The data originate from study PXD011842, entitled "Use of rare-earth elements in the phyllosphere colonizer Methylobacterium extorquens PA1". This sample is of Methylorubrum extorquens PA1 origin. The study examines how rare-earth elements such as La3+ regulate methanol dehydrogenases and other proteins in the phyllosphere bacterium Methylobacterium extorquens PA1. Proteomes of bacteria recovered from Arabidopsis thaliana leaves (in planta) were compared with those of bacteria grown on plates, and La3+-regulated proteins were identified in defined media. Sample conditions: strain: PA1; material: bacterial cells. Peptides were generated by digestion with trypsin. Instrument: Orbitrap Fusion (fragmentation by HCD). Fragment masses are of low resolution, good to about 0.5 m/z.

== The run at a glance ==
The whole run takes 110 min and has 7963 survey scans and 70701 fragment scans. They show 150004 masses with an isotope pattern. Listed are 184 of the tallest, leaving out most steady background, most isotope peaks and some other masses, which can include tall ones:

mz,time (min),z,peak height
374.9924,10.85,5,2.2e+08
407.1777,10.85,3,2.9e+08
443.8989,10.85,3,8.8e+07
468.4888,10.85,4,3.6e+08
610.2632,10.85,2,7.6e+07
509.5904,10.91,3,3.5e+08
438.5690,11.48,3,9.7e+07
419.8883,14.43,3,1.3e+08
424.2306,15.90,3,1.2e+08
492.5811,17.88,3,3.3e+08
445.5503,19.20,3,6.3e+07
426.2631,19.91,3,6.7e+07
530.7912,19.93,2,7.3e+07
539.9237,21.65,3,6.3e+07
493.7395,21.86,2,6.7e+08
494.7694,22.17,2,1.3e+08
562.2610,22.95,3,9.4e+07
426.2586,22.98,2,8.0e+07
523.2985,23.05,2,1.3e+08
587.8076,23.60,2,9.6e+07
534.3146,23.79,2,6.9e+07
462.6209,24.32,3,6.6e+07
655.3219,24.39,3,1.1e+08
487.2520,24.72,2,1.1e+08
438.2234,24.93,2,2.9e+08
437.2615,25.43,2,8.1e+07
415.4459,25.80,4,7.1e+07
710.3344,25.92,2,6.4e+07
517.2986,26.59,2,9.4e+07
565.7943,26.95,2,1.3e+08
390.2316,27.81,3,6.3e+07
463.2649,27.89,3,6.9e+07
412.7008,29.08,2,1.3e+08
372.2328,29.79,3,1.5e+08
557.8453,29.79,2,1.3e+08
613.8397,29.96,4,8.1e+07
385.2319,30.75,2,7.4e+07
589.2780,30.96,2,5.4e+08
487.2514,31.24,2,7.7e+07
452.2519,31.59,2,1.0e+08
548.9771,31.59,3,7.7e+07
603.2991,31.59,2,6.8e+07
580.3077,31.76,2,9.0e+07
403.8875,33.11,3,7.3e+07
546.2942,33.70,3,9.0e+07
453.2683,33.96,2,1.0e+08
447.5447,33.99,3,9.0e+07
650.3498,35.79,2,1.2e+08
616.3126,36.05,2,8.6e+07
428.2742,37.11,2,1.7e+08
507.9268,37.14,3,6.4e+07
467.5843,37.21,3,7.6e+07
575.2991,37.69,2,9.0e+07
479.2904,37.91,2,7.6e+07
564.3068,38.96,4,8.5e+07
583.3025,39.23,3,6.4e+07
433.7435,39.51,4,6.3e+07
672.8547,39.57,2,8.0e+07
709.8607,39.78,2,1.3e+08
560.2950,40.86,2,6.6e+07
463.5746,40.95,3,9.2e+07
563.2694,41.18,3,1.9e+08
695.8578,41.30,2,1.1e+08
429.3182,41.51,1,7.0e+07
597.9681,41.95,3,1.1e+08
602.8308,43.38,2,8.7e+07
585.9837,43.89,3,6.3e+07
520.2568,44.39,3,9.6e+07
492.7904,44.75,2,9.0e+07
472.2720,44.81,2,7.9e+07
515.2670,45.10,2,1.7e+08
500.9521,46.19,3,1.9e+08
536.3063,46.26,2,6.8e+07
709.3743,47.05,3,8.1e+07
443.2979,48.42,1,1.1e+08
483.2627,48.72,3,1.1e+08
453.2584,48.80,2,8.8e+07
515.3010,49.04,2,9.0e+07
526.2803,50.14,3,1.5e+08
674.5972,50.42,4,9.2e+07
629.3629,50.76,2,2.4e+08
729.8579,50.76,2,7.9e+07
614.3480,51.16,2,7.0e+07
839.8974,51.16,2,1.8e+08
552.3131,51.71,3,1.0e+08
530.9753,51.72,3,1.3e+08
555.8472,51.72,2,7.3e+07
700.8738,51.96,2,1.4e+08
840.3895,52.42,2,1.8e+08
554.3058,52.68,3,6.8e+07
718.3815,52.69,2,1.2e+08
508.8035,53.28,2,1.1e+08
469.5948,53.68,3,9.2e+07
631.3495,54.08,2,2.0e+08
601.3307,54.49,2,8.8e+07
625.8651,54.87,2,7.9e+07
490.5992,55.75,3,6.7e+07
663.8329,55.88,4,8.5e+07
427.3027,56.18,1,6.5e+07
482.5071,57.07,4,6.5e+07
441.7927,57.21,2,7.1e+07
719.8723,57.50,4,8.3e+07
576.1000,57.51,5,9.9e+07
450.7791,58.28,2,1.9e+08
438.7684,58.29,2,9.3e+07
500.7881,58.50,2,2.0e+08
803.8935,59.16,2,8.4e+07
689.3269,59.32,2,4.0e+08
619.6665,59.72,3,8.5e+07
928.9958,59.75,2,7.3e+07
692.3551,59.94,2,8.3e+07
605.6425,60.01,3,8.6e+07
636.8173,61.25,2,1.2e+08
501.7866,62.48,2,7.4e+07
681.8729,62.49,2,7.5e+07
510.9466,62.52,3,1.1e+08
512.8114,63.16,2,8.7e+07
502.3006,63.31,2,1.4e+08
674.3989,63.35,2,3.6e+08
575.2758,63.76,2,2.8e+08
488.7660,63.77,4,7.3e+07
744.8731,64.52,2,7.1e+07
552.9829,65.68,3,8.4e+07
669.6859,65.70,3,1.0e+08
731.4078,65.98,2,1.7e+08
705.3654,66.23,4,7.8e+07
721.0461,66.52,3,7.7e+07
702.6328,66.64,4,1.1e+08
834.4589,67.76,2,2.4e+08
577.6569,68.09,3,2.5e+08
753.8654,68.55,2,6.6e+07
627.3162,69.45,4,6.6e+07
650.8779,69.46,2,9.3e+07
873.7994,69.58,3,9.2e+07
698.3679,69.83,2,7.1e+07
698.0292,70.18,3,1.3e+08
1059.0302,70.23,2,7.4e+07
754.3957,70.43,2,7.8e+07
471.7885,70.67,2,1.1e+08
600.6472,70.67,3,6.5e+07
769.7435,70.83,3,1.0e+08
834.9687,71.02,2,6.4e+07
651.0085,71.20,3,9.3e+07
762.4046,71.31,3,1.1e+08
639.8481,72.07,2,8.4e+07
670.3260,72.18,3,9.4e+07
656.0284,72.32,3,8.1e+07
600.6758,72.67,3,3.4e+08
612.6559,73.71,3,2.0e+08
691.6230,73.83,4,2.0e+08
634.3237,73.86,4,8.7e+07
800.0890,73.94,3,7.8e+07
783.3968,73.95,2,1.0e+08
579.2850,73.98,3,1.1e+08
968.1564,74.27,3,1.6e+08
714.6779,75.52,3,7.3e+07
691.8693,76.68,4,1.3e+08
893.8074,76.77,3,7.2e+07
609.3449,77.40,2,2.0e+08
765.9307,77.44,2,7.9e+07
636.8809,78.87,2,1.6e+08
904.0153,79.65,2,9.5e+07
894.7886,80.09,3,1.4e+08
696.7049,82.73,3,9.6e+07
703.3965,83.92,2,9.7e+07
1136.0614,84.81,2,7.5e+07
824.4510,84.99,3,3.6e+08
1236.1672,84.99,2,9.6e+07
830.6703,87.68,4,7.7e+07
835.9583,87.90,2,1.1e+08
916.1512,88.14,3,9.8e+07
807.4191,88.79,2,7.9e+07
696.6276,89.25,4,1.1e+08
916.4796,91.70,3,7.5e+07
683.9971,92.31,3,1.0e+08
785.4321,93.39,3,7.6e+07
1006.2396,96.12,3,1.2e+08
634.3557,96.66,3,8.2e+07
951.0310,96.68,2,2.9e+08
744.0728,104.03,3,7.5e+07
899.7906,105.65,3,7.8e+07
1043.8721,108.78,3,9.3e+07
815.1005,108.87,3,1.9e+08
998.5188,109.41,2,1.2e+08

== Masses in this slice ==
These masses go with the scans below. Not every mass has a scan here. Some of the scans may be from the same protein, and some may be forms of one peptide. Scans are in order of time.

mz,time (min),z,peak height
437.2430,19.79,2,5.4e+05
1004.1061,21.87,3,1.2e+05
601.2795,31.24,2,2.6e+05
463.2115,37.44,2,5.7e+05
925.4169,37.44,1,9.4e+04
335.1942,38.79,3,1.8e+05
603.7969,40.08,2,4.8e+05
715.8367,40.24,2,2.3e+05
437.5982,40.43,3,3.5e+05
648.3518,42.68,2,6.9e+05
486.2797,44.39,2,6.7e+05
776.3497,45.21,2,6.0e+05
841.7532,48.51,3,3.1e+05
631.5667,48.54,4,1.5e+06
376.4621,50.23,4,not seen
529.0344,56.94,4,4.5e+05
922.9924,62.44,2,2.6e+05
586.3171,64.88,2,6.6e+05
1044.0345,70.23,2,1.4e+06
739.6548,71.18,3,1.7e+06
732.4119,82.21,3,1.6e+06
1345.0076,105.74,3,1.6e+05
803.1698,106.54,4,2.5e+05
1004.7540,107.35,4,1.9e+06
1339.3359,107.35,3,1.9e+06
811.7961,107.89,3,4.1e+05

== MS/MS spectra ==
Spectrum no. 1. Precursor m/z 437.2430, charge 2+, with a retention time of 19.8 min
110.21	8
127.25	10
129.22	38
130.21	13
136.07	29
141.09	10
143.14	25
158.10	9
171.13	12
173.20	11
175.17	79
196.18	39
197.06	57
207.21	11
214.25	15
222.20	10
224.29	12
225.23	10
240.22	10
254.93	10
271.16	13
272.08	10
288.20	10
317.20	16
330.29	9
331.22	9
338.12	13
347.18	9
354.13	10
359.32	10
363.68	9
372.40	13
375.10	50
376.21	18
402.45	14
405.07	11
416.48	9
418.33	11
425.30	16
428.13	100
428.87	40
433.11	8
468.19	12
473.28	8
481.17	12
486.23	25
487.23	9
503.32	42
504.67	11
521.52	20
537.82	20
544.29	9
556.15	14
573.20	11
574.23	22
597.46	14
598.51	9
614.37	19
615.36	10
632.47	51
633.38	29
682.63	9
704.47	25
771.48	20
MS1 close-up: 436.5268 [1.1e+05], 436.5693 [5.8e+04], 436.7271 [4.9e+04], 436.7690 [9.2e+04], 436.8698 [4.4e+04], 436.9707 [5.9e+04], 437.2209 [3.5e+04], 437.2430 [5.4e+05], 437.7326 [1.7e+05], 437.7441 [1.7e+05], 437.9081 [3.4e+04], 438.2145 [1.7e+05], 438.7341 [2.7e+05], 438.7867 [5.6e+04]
Best candidate: QLEQSLR - 0.98
Source protein: PspA/IM30 family protein (KEC54_03655, A0AAX3WIU4, Methylorubrum extorquens)
Fragment assignments:
175.17  y1
288.20  y2
375.10  y3
503.32  y4
632.47  y5
158.10  y1-NH3
271.16  y2-NH3
224.29  b2-H2O
354.13  b3-NH3
481.17  b4-H2O
214.25  a2
428.13  p-H2O²⁺
376.21  y3 13C

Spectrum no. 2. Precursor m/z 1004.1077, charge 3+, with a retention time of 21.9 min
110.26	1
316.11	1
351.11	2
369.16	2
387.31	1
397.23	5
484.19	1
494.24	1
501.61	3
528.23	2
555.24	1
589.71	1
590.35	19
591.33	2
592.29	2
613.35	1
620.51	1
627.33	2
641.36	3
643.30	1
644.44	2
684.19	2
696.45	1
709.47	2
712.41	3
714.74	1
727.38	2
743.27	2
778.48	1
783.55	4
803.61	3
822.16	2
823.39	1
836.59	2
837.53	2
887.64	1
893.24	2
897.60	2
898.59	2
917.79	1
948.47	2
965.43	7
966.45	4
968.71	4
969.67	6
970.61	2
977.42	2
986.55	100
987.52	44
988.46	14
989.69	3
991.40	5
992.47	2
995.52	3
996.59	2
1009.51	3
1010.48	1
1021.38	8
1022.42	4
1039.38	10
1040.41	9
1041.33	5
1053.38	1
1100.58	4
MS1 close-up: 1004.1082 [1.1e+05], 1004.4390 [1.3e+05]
Best candidate: no confident match

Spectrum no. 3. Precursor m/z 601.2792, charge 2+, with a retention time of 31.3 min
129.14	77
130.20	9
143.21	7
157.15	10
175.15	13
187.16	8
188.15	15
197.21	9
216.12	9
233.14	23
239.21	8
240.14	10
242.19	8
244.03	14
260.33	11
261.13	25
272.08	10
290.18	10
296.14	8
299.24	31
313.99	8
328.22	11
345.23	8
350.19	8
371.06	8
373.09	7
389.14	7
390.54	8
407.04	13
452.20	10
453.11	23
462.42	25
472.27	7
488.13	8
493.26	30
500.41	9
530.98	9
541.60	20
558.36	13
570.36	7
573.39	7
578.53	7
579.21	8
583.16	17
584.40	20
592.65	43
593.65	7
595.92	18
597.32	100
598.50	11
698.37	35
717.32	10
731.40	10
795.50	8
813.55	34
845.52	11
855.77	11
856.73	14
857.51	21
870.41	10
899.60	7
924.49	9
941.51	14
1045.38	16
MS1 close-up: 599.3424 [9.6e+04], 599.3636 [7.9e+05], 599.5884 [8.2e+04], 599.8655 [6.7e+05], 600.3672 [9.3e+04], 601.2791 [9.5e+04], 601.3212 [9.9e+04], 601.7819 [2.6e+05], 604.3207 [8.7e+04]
Best candidate: MEQDTPPLDR - 0.99
Source protein: Uncharacterized protein (KEC54_18510, A0A1P8QRT5, Methylorubrum extorquens)
Fragment assignments:
175.15  y1
290.18  y2
500.41  y4
597.32  y5
299.24  y5²⁺
698.37  y6
813.55  y7
941.51  y8
261.13  b2
389.14  b3
157.15  y1-H2O
579.21  y5-H2O
795.50  y7-H2O
924.49  y8-NH3
233.14  a2
592.65  p-H2O²⁺
598.50  y5 13C

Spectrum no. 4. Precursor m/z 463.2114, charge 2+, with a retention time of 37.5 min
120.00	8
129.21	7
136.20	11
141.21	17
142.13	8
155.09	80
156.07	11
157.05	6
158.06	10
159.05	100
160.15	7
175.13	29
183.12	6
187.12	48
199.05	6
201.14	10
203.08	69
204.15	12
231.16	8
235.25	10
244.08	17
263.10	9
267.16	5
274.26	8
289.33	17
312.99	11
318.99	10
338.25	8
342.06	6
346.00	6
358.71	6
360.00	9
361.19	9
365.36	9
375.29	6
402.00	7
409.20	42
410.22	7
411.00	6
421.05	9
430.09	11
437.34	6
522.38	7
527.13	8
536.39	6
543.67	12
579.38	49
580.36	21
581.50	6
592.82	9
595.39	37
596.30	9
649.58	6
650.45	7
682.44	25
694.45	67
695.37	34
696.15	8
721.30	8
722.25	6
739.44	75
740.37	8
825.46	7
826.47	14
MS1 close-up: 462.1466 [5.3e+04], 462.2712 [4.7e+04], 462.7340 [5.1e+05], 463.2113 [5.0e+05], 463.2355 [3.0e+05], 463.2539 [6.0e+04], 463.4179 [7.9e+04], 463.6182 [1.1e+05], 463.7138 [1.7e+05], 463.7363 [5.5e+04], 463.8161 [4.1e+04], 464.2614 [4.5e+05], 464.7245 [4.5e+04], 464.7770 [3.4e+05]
Best candidate: DAGSWAYR - 0.99
Source protein: Tetratricopeptide repeat protein (KEC54_11290, A0AAX3WKN8, Methylorubrum extorquens)
Fragment assignments:
175.13  y1
338.25  y2
409.20  y3
595.39  y4
682.44  y5
739.44  y6
187.12  b2
244.08  b3
158.06  y1-NH3
136.20  Y immonium
410.22  y3 13C
596.30  y4 13C
740.37  y6 13C

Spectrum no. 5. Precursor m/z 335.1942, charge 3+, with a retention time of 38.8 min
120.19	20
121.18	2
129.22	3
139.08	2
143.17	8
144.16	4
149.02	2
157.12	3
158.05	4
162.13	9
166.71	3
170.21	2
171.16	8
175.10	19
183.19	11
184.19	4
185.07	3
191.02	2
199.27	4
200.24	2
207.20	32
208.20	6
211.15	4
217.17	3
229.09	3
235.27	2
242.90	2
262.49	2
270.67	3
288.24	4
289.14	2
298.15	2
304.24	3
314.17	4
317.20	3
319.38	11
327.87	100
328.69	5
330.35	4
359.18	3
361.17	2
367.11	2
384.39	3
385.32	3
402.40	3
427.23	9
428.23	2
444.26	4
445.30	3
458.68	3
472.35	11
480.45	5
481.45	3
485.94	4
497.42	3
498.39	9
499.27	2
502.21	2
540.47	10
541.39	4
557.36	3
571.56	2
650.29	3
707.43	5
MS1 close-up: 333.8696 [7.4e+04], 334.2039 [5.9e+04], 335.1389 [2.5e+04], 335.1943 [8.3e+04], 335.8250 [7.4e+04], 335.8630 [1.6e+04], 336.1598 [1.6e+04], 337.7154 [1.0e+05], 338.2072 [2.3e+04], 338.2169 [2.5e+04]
Best candidate: not identified

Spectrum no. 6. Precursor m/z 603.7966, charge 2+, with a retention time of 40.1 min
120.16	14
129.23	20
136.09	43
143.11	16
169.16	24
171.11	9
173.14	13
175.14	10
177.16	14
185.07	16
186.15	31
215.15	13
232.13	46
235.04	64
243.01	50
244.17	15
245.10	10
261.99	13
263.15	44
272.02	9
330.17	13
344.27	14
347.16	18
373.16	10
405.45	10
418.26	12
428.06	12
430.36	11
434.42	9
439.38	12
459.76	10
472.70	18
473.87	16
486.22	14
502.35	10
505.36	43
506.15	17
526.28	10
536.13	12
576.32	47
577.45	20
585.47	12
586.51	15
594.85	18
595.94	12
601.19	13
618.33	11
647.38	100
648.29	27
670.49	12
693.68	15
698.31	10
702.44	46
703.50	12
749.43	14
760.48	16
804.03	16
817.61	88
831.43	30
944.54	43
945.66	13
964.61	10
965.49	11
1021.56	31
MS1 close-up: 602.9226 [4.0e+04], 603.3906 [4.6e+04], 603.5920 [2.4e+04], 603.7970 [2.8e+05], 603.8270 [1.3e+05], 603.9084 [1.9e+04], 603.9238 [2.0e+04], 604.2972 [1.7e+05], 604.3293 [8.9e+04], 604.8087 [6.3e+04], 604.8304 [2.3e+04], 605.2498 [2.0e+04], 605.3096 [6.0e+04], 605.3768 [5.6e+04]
Best candidate: GQGFGLAASADGR - 0.99
Source protein: YncE family protein (KEC54_23215, A0AAX3WEW9, Methylorubrum extorquens)
Fragment assignments:
175.14  y1
232.13  y2
347.16  y3
418.26  y4
505.36  y5
576.32  y6
647.38  y7
760.48  y8
817.61  y9
964.61  y10
1021.56  y11
186.15  b2
702.44  b8
330.17  y3-NH3
169.16  b2-NH3
373.16  b4-NH3
215.15  a3 or y2-NH3
594.85  p-H2O²⁺
120.16  F immonium
577.45  y6 13C
648.29  y7 13C
703.50  b8 13C

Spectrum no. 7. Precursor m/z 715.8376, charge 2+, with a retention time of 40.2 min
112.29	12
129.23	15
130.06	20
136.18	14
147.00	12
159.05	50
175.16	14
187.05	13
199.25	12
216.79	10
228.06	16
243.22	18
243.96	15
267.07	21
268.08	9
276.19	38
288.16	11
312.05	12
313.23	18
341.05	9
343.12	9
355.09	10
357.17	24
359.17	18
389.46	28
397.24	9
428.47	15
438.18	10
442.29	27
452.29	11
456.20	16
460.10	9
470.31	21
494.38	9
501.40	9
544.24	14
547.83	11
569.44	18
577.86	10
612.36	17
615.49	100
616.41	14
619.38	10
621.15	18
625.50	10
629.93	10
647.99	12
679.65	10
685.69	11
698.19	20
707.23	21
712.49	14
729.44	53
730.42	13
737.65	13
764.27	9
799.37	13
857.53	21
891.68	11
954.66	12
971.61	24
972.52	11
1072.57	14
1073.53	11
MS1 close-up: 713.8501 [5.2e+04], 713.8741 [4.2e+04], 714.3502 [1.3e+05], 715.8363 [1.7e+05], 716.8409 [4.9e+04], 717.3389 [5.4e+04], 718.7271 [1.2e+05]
Best candidate: GDWTNQNPEITR - 0.99
Source protein: Thioredoxin family protein (KEC54_23970, A0AAX3WCZ2, Methylorubrum extorquens)
Fragment assignments:
175.16  y1
276.19  y2
389.46  y3
615.49  y5
729.44  y6
857.53  y7
971.61  y8
1072.57  y9
629.93  y10²⁺
359.17  b3
712.49  y6-NH3
442.29  b4-H2O
799.37  b7-NH3
159.05  W immonium
616.41  y5 13C
730.42  y6 13C
972.52  y8 13C
1073.53  y9 13C

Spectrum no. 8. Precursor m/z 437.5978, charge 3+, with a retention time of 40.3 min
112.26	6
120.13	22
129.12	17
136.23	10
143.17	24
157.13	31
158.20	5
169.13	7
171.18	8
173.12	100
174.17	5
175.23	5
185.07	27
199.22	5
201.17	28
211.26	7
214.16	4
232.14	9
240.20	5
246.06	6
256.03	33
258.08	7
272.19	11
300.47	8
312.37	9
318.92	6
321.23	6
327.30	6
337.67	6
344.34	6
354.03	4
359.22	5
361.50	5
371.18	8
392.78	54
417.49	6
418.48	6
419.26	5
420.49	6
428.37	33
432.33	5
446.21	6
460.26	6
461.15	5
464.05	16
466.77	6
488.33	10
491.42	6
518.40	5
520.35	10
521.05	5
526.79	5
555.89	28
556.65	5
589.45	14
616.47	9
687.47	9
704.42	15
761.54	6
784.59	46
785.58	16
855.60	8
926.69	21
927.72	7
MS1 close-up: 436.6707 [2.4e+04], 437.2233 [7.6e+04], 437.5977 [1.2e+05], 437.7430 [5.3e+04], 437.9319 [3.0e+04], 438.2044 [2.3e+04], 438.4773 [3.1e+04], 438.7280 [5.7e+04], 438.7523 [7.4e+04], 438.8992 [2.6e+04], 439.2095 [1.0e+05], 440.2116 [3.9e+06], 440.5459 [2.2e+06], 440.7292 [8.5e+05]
Best candidate: SLAIAAPAKEALR - 0.99
Source protein: YncE family protein (KEC54_23215, A0AAX3WEW9, Methylorubrum extorquens)
Fragment assignments:
175.23  y1
359.22  y3
488.33  y4
616.47  y5
687.47  y6
344.34  y6²⁺
784.59  y7
392.78  y7²⁺
855.60  y8
428.37  y8²⁺
926.69  y9
464.05  y9²⁺
520.35  y10²⁺
555.89  y11²⁺
201.17  b2
272.19  b3
157.13  y1-H2O
173.12  a2
785.58  y7 13C
927.72  y9 13C

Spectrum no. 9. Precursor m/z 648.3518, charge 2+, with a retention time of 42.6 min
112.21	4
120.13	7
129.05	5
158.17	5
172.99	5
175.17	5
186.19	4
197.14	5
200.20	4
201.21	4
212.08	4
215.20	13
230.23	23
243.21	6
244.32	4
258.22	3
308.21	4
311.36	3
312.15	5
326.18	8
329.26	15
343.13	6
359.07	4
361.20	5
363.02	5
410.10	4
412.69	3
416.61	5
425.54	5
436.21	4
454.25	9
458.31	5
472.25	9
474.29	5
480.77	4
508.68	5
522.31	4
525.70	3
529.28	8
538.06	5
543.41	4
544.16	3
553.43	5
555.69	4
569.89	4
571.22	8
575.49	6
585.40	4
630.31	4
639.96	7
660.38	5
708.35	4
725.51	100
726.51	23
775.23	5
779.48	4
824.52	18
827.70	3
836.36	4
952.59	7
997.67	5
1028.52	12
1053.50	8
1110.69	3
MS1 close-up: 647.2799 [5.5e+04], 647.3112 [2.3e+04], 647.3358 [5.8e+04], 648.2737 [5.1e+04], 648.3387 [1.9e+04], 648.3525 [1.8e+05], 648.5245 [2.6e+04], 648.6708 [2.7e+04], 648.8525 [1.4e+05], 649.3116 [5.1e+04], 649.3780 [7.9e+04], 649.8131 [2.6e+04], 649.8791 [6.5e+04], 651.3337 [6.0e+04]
Best candidate: EITQVPVAEGPR - 0.99
Source protein: a variant or close relative of YncE family protein (KEC54_23215, A0AAX3WEW9, Methylorubrum extorquens)
Fragment assignments:
175.17  y1
329.26  y3
458.31  y4
529.28  y5
725.51  y7
824.52  y8
952.59  y9
243.21  b2
472.25  b4
158.17  y1-NH3
326.18  b3-H2O
454.25  b4-H2O
553.43  b5-H2O
215.20  a2
543.41  a5
726.51  y7 13C

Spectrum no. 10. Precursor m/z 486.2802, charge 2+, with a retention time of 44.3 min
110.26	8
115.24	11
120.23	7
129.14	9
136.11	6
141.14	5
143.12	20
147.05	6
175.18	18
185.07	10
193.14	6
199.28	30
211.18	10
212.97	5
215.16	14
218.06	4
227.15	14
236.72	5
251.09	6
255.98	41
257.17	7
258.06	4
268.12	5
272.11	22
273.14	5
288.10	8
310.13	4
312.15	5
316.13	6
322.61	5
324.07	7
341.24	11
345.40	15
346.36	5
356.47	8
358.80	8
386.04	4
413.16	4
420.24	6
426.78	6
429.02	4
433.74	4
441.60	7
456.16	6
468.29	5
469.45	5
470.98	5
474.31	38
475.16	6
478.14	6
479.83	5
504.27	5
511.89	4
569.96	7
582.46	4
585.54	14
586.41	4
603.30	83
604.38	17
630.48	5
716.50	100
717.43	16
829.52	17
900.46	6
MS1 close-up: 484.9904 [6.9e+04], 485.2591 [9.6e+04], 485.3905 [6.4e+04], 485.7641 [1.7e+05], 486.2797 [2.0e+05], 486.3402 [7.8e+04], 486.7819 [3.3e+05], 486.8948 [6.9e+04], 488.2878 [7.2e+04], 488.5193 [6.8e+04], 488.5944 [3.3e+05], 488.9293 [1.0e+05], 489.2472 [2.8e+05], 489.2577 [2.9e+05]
Best candidate: AAILEEGLR - 0.99
Source protein: ANTAR domain-containing protein (BK022_01320, A0A1S1PAY7, Methylorubrum extorquens)
Fragment assignments:
175.18  y1
345.40  y3
474.31  y4
603.30  y5
716.50  y6
829.52  y7
900.46  y8
143.12  b2
115.24  a2
341.24  a4
475.16  y4 13C
604.38  y5 13C
717.43  y6 13C

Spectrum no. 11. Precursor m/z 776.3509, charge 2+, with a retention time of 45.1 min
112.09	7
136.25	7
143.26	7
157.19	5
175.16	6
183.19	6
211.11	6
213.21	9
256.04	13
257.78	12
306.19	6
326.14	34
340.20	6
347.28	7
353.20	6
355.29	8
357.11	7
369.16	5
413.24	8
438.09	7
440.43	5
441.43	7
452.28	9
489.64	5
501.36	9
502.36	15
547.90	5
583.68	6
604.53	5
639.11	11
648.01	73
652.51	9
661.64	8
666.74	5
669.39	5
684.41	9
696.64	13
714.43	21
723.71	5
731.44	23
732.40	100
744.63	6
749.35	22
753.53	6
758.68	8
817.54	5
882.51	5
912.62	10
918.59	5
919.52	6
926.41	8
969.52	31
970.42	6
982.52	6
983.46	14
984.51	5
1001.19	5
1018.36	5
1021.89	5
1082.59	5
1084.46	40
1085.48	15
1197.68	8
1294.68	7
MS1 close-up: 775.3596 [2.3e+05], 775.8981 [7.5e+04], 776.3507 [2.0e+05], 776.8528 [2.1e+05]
Best candidate: AADPLDGYGSEEATR - 0.99
Source protein: PspA/IM30 family protein (KEC54_03655, A0AAX3WIU4, Methylorubrum extorquens)
Fragment assignments:
175.16  y1
347.28  y3
749.35  y7
912.62  y8
969.52  y9
1084.46  y10
1197.68  y11
1294.68  y12
648.01  y12²⁺
143.26  b2
355.29  b4
157.19  y1-H2O
731.44  y7-H2O
696.64  y13-H2O²⁺
440.43  a5
919.52  a10
136.25  Y immonium
970.42  y9 13C
1085.48  y10 13C

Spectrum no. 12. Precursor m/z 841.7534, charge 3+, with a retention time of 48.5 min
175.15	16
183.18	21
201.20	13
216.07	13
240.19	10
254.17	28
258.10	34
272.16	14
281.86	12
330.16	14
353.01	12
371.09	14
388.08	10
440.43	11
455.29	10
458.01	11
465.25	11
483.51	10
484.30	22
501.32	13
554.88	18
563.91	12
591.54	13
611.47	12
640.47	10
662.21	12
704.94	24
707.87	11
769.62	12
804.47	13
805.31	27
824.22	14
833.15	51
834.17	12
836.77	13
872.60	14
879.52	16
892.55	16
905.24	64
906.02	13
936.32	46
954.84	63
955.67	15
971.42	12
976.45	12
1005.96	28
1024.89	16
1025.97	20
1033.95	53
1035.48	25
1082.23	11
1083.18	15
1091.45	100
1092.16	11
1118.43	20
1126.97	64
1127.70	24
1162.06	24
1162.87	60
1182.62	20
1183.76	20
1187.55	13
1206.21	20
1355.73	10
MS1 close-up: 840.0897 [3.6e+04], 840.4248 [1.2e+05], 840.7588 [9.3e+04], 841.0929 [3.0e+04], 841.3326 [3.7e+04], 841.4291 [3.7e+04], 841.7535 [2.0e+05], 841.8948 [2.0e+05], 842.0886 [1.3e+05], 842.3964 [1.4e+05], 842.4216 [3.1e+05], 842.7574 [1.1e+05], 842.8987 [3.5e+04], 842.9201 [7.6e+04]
Best candidate: LSAADGTVEASAETGRDPAHIALDR - 0.90
Source protein: YncE family protein (KEC54_23215, A0AAX3WEW9, Methylorubrum extorquens)
Fragment assignments:
175.15  y1
892.55  y8
805.31  y15²⁺
905.24  y17²⁺
954.84  y18²⁺
1033.95  y20²⁺
1091.45  y21²⁺
1126.97  y22²⁺
1162.06  y23²⁺
201.20  b2
272.16  b3
258.10  b6²⁺
1025.97  b21²⁺
707.87  b22³⁺
183.18  b2-H2O
254.17  b3-H2O

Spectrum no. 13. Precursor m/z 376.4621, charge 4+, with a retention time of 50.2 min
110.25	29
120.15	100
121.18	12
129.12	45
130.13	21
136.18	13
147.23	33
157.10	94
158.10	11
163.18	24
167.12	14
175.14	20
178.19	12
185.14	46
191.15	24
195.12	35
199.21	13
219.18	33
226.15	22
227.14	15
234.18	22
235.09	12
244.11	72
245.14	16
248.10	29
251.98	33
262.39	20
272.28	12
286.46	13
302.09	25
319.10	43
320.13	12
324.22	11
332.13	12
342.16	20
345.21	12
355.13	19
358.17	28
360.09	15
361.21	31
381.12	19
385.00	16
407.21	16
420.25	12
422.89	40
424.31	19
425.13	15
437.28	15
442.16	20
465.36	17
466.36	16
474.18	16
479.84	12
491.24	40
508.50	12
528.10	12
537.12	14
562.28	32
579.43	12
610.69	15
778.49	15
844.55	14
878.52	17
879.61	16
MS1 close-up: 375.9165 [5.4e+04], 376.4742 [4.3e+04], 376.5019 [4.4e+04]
Best candidate: ALVFGHWLHPTPK - 0.99
Source protein: IucA/IucC family protein (KEC54_21195, A0AAX3WDF6, Methylorubrum extorquens)
Fragment assignments:
147.23  y1
244.11  y2
345.21  y3
442.16  y4
579.43  y5
878.52  y7
508.50  y8²⁺
537.12  y9²⁺
610.69  y10²⁺
185.14  b2
129.12  y1-H2O
167.12  b2-H2O
157.10  a2
120.15  F immonium

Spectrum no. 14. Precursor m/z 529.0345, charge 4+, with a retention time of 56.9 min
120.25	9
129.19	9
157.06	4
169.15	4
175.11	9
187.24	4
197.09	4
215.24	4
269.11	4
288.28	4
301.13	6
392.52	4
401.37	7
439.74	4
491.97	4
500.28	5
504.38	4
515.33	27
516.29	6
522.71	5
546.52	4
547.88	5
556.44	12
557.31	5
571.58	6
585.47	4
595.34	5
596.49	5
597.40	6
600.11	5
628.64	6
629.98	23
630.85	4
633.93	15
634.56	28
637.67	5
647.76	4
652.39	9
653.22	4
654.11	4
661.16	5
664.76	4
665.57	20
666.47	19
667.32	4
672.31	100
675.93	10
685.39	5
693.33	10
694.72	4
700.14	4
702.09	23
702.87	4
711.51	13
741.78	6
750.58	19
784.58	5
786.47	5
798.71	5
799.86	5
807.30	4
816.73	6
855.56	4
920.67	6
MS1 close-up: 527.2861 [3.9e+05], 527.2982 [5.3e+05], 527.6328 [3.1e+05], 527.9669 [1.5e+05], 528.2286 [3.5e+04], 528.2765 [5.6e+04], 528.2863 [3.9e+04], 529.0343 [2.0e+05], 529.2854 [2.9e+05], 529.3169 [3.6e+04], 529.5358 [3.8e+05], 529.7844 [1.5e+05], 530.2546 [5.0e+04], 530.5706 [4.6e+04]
Best candidate: VNIRGEDAFERDPVNLIR - 0.99
Source protein: Bifunctional uridylyltransferase/uridylyl-removing enzyme (glnD, A0AAX3WG94, Methylorubrum extorquens)
Fragment assignments:
175.11  y1
288.28  y2
401.37  y3
515.33  y4
711.51  y6
556.44  y9²⁺
629.98  y10²⁺
665.57  y11²⁺
672.31  y17³⁺
855.56  b8
702.09  b12²⁺
750.58  b13²⁺
197.09  b2-NH3
652.39  b6-NH3
120.25  F immonium
516.29  y4 13C
653.22  b6-NH3 13C

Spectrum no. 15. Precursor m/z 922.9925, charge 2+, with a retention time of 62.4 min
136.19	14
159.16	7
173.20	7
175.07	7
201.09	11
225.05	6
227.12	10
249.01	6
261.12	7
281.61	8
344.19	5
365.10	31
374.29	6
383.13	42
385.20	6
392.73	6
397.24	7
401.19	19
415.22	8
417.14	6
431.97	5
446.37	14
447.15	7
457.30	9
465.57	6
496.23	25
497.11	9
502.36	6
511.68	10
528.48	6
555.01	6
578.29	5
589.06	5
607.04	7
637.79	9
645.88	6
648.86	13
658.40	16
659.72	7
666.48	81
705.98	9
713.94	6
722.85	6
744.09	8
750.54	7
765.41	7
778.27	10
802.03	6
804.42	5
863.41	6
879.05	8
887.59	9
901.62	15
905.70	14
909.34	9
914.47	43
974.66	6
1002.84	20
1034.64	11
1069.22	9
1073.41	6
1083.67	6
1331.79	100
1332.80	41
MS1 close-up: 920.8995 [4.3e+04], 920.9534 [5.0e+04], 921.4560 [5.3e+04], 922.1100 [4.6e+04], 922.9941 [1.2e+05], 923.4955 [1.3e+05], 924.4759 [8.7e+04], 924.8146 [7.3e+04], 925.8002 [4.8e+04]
Best candidate: EAVTIPEAFTKPDASLR - 0.99
Source protein: Ribonuclease T (BK022_08900, A0A1S1PAG2, Methylorubrum extorquens)
Fragment assignments:
175.07  y1
446.37  y4
658.40  y6
887.59  y8
1034.64  y9
1331.79  y12
666.48  y12²⁺
201.09  b2
401.19  b4
713.94  y13-H2O²⁺
383.13  b4-H2O
496.23  b5-H2O
173.20  a2
914.47  p-H2O²⁺
497.11  b5-H2O 13C
1332.80  y12 13C

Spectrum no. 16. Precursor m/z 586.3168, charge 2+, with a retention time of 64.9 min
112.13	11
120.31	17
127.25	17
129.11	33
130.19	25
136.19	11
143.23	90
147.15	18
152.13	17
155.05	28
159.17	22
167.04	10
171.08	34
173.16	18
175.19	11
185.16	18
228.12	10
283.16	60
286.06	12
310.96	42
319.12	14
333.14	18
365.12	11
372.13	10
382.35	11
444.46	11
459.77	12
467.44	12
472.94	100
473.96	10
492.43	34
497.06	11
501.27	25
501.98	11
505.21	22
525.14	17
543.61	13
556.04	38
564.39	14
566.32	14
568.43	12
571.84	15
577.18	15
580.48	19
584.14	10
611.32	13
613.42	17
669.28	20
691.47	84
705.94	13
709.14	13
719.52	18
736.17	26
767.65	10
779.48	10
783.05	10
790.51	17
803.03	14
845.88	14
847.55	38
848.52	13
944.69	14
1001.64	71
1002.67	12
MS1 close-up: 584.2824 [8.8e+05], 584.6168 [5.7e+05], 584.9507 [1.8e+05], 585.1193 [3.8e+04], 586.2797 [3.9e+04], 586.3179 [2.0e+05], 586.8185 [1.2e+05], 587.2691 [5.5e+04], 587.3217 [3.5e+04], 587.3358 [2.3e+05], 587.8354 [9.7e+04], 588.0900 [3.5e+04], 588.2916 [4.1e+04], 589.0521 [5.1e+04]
Best candidate: AVGPGVWTAWK - 0.99
Source protein: Bifunctional uridylyltransferase/uridylyl-removing enzyme (glnD, A0AAX3WG94, Methylorubrum extorquens)
Fragment assignments:
147.15  y1
333.14  y2
505.21  y4
691.47  y5
790.51  y6
847.55  y7
944.69  y8
472.94  y8²⁺
1001.64  y9
501.27  y9²⁺
171.08  b2
228.12  b3
382.35  b5
129.11  y1-H2O
143.23  a2
159.17  W immonium
848.52  y7 13C
1002.67  y9 13C

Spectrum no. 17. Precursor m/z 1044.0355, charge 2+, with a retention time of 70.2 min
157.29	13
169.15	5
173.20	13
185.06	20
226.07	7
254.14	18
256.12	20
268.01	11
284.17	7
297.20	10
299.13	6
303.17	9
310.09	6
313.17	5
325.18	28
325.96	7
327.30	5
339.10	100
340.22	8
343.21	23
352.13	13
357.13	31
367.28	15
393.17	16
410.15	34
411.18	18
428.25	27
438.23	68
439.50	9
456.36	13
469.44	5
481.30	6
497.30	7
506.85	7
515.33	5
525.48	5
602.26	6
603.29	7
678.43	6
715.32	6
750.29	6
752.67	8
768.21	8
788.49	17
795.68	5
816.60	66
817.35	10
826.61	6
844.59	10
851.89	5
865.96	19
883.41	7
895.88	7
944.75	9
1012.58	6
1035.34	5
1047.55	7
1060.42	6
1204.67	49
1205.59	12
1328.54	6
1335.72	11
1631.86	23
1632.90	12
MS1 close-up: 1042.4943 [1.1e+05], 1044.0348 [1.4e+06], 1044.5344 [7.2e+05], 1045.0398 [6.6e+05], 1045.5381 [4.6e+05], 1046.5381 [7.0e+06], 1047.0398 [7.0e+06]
Best candidate: ALATVPAGAMPYGVSVSPDGAR - 0.50 / AIATVPAGAMPYGVSVSPDGAR - 0.50
Source protein: YncE family protein (KEC54_23215, A0AAX3WEW9, Methylorubrum extorquens)
Fragment assignments for the first candidate:
303.17  y3
515.33  y5
602.26  y6
788.49  y8
1204.67  y12
1335.72  y13
768.21  y16²⁺
1631.86  y17
816.60  y17²⁺
865.96  y18²⁺
185.06  b2
256.12  b3
357.13  b4
456.36  b5
752.67  b9
883.41  b10
497.30  y5-H2O
438.23  b5-H2O
157.29  a2
428.25  a5
525.48  a6
1035.34  p-H2O²⁺
1205.59  y12 13C
1632.90  y17 13C

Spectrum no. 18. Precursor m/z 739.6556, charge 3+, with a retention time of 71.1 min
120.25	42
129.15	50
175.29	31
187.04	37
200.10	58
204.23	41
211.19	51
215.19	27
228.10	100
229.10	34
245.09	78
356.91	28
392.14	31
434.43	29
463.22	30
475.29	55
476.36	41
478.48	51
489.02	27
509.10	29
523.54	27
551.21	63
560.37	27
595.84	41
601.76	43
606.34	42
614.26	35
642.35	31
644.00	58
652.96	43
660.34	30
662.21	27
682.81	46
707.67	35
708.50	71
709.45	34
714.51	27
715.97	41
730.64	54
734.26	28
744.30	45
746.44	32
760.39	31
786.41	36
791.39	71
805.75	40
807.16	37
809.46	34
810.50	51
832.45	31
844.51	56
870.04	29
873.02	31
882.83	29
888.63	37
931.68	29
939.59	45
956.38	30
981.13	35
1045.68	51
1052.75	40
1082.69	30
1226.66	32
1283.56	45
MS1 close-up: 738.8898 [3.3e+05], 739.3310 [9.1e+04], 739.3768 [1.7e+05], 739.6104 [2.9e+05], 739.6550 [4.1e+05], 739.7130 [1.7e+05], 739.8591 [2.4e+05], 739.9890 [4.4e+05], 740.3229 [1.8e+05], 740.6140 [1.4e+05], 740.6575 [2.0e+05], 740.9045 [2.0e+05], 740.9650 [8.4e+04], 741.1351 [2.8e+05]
Best candidate: unidentified

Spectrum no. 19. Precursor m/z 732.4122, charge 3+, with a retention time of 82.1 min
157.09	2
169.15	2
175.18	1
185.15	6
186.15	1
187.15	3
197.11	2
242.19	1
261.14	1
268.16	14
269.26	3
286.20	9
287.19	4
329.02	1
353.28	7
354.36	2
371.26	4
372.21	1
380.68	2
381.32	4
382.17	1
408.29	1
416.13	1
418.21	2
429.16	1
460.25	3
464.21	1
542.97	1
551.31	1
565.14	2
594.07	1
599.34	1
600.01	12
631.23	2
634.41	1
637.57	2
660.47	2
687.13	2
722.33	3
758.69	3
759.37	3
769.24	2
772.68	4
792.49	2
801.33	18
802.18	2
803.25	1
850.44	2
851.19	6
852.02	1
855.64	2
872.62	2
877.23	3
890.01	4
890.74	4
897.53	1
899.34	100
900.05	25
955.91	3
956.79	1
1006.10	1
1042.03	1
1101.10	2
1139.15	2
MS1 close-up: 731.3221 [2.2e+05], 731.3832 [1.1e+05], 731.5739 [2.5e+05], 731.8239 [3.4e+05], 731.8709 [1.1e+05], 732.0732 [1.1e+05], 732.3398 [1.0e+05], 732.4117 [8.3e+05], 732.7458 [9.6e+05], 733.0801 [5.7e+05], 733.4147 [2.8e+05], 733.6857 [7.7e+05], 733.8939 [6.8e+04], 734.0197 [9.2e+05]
Best candidate: LATIPVGTAPFALALSPDERR - 0.99
Source protein: YncE family protein (KEC54_23215, A0AAX3WEW9, Methylorubrum extorquens)
Fragment assignments:
460.25  y3
759.37  y6
872.62  y7
772.68  y14²⁺
801.33  y15²⁺
850.44  y16²⁺
899.34  y17²⁺
600.01  y17³⁺
185.15  b2
286.20  b3
890.01  y17-H2O²⁺
268.16  b3-H2O
381.32  b4-H2O
382.17  b4-H2O 13C

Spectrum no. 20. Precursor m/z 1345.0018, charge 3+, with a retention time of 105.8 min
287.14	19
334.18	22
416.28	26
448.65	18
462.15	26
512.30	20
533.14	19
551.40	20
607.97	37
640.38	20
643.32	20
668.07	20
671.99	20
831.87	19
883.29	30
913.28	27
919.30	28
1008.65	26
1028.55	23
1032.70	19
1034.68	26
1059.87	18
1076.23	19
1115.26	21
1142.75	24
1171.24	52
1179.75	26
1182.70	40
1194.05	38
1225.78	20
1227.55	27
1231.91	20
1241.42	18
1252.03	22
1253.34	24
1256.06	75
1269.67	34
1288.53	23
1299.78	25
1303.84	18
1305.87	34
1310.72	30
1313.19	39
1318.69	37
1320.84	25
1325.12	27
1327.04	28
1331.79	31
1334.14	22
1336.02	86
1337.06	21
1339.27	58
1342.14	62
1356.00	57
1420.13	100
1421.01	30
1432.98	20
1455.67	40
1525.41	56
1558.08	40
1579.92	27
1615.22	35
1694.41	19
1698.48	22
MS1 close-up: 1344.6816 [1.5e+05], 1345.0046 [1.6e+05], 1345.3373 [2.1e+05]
Best candidate: YIGAGLAC(cam)LGM(ox)AGASIGLGN(deam)LFGQFYAGALRNPSAADSQR - 0.70 / YIGAGLAC(cam)LGM(ox)AGASIGLGNLFGQ(deam)FYAGALRNPSAADSQR - 0.10 / YIGAGLAC(cam)LGM(ox)AGASIGLGNLFGQFYAGALRN(deam)PSAADSQR - 0.05
Source protein: ATP synthase subunit c (atpE, A0A1S1P6E5, Methylorubrum extorquens)
Fragment assignments for the first candidate:
416.28  y8²⁺
551.40  y10²⁺
607.97  y11²⁺
643.32  y12²⁺
671.99  y13²⁺
1028.55  y19²⁺
1142.75  y21²⁺
1171.24  y22²⁺
1227.55  y23²⁺
1256.06  y24²⁺
1356.00  y26²⁺
1420.13  y28²⁺
1455.67  y29²⁺
1558.08  y31²⁺
1253.34  y38³⁺
334.18  b3
462.15  b5
919.30  b9
1579.92  b17
1310.72  b26²⁺
1076.23  y20-H2O²⁺
1303.84  y25-H2O²⁺
1339.27  p-H2O³⁺

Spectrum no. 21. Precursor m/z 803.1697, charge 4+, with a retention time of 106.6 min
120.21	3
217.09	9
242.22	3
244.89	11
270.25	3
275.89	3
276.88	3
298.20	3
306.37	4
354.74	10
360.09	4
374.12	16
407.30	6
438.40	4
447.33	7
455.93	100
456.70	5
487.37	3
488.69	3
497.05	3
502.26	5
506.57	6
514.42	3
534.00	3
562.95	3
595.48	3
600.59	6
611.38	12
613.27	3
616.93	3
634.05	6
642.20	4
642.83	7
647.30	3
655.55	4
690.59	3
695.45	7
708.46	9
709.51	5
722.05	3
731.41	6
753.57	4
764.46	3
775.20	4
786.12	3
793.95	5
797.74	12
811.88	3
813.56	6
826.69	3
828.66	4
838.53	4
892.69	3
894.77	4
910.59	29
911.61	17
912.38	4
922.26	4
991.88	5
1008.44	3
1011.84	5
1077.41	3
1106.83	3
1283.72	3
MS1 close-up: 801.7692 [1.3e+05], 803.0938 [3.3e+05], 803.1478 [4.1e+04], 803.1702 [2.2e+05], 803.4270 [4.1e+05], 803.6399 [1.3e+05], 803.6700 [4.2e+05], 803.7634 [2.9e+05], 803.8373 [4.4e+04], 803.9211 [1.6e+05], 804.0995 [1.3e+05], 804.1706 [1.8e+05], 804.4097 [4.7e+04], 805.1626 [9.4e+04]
Best candidate: AAVMEVFASDVAALRAEGLDALVDSPPPREL - 0.90
Source protein: Bifunctional uridylyltransferase/uridylyl-removing enzyme (glnD, A0AAX3WG94, Methylorubrum extorquens)
Fragment assignments:
514.42  y4
611.38  y5
708.46  y6
354.74  y6²⁺
910.59  y8
455.93  y8²⁺
797.74  y23³⁺
242.22  b3
502.26  b5
120.21  F immonium
709.51  y6 13C
911.61  y8 13C

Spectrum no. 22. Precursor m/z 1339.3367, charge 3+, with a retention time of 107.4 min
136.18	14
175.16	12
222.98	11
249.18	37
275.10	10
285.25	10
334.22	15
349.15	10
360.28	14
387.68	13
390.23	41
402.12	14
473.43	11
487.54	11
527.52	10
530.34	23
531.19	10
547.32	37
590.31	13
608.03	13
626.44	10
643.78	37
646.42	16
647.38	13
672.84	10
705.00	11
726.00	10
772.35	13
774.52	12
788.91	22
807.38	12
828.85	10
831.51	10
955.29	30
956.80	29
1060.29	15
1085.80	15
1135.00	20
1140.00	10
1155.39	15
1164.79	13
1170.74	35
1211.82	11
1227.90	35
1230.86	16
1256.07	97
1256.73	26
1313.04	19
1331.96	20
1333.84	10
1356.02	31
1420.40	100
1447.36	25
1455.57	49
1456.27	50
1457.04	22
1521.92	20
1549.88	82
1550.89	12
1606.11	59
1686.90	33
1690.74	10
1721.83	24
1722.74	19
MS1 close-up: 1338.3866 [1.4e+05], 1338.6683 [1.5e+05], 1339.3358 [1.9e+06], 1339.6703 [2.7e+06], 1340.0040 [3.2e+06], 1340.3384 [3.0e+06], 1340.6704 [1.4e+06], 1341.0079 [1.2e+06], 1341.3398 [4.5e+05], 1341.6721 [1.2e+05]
Best candidate: YIGAGLAC(cam)LGMAGASIGLGNLFGQFYAGALRNPSAADSQR - 0.90
Source protein: ATP synthase subunit c (atpE, A0A1S1P6E5, Methylorubrum extorquens)
Fragment assignments:
175.16  y1
390.23  y3
831.51  y8
473.43  y9²⁺
608.03  y11²⁺
643.78  y12²⁺
788.91  y15²⁺
955.29  y18²⁺
1170.74  y22²⁺
1256.07  y24²⁺
1356.02  y26²⁺
1455.57  y29²⁺
1606.11  y32²⁺
1721.83  y34²⁺
334.22  b3
646.42  b7
285.25  y2-H2O
1211.82  b25-H2O²⁺
249.18  a2
547.32  a6
136.18  Y immonium

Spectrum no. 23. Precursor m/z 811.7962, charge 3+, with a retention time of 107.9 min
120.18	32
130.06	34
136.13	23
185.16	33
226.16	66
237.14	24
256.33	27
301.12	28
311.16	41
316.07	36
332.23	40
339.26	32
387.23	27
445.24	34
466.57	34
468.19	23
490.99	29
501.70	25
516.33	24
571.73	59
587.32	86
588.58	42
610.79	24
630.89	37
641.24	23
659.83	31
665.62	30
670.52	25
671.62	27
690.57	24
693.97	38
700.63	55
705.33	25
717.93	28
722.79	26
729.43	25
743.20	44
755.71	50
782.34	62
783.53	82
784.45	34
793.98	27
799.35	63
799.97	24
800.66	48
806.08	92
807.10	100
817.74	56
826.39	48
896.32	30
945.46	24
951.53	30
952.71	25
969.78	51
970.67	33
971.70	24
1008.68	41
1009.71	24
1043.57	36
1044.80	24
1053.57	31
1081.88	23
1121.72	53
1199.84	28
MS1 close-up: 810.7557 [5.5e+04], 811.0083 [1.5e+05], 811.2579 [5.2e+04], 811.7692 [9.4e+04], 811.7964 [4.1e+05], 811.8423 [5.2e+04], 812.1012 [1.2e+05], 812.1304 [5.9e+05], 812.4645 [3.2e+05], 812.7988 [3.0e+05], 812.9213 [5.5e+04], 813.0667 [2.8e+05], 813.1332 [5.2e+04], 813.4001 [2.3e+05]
Best candidate: GQGEAQVLPQILTEGIVLAAIGQK - 0.99
Source protein: Thioredoxin family protein (KEC54_23970, A0AAX3WCZ2, Methylorubrum extorquens)
Fragment assignments:
332.23  y3
445.24  y4
516.33  y5
587.32  y6
700.63  y7
969.78  y10
1199.84  y12
826.39  y16²⁺
670.52  b7
783.53  b8
1008.68  b10
1121.72  b11
1081.88  y11-NH3
806.08  p-H2O³⁺
784.45  b8 13C
970.67  y10 13C
1009.71  b10 13C

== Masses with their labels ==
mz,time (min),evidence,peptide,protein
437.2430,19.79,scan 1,QLEQSLR,PspA/IM30 family protein (A0AAX3WIU4)
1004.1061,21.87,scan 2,unknown,-
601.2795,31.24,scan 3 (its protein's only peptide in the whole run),MEQDTPPLDR,Uncharacterized protein (A0A1P8QRT5) (rests on one peptide)
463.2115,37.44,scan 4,DAGSWAYR,Tetratricopeptide repeat protein (A0AAX3WKN8)
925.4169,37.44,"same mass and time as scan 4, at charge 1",DAGSWAYR,Tetratricopeptide repeat protein (A0AAX3WKN8)
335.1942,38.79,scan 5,unknown,-
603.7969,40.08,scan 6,GQGFGLAASADGR,YncE family protein (A0AAX3WEW9)
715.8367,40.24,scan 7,GDWTNQNPEITR,Thioredoxin family protein (A0AAX3WCZ2)
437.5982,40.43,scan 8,SLAIAAPAKEALR,YncE family protein (A0AAX3WEW9)
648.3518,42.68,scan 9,EITQVPVAEGPR,a variant or close relative of YncE family protein (A0AAX3WEW9)
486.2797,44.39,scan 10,AAILEEGLR,ANTAR domain-containing protein (A0A1S1PAY7)
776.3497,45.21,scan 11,AADPLDGYGSEEATR,PspA/IM30 family protein (A0AAX3WIU4)
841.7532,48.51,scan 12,LSAADGTVEASAETGRDPAHIALDR,YncE family protein (A0AAX3WEW9)
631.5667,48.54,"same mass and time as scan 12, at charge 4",LSAADGTVEASAETGRDPAHIALDR,YncE family protein (A0AAX3WEW9)
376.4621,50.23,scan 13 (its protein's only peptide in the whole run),ALVFGHWLHPTPK,IucA/IucC family protein (A0AAX3WDF6) (rests on one peptide)
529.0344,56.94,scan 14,VNIRGEDAFERDPVNLIR,glnD
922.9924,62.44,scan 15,EAVTIPEAFTKPDASLR,Ribonuclease T (A0A1S1PAG2)
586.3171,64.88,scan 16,AVGPGVWTAWK,glnD
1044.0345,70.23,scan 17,ALATVPAGAMPYGVSVSPDGAR (I or L uncertain),YncE family protein (A0AAX3WEW9)
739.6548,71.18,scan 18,unknown,-
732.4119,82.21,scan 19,LATIPVGTAPFALALSPDERR,YncE family protein (A0AAX3WEW9)
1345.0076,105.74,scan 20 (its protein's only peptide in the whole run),YIGAGLAC(cam)LGM(ox)AGASIGLGN(deam)LFGQFYAGALRNPSAADSQR (site uncertain),atpE (rests on one peptide)
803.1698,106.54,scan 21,AAVMEVFASDVAALRAEGLDALVDSPPPREL,glnD
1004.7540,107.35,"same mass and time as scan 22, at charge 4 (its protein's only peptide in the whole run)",YIGAGLAC(cam)LGMAGASIGLGNLFGQFYAGALRNPSAADSQR,atpE (rests on one peptide)
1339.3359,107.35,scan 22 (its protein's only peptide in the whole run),YIGAGLAC(cam)LGMAGASIGLGNLFGQFYAGALRNPSAADSQR,atpE (rests on one peptide)
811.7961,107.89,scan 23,GQGEAQVLPQILTEGIVLAAIGQK,Thioredoxin family protein (A0AAX3WCZ2)

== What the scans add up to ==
- Scans 1 and 11: 2 peptides of PspA/IM30 family protein (KEC54_03655, A0AAX3WIU4, Methylorubrum extorquens). These scans cover residues 314-328 and 331-337 of its 379 residues.
- Scans 6, 8, 9, 12, 17 and 19: 6 peptides of YncE family protein (KEC54_23215, A0AAX3WEW9, Methylorubrum extorquens) or of its close relatives.
- Scans 7 and 23: 2 peptides of Thioredoxin family protein (KEC54_23970, A0AAX3WCZ2, Methylorubrum extorquens). These scans cover residues 661-672 and 690-713 of its 719 residues.
- Scans 14, 16 and 21: 3 peptides of Bifunctional uridylyltransferase/uridylyl-removing enzyme (glnD, A0AAX3WG94, Methylorubrum extorquens). These scans cover residues 380-397, 617-627 and 898-928 of its 928 residues.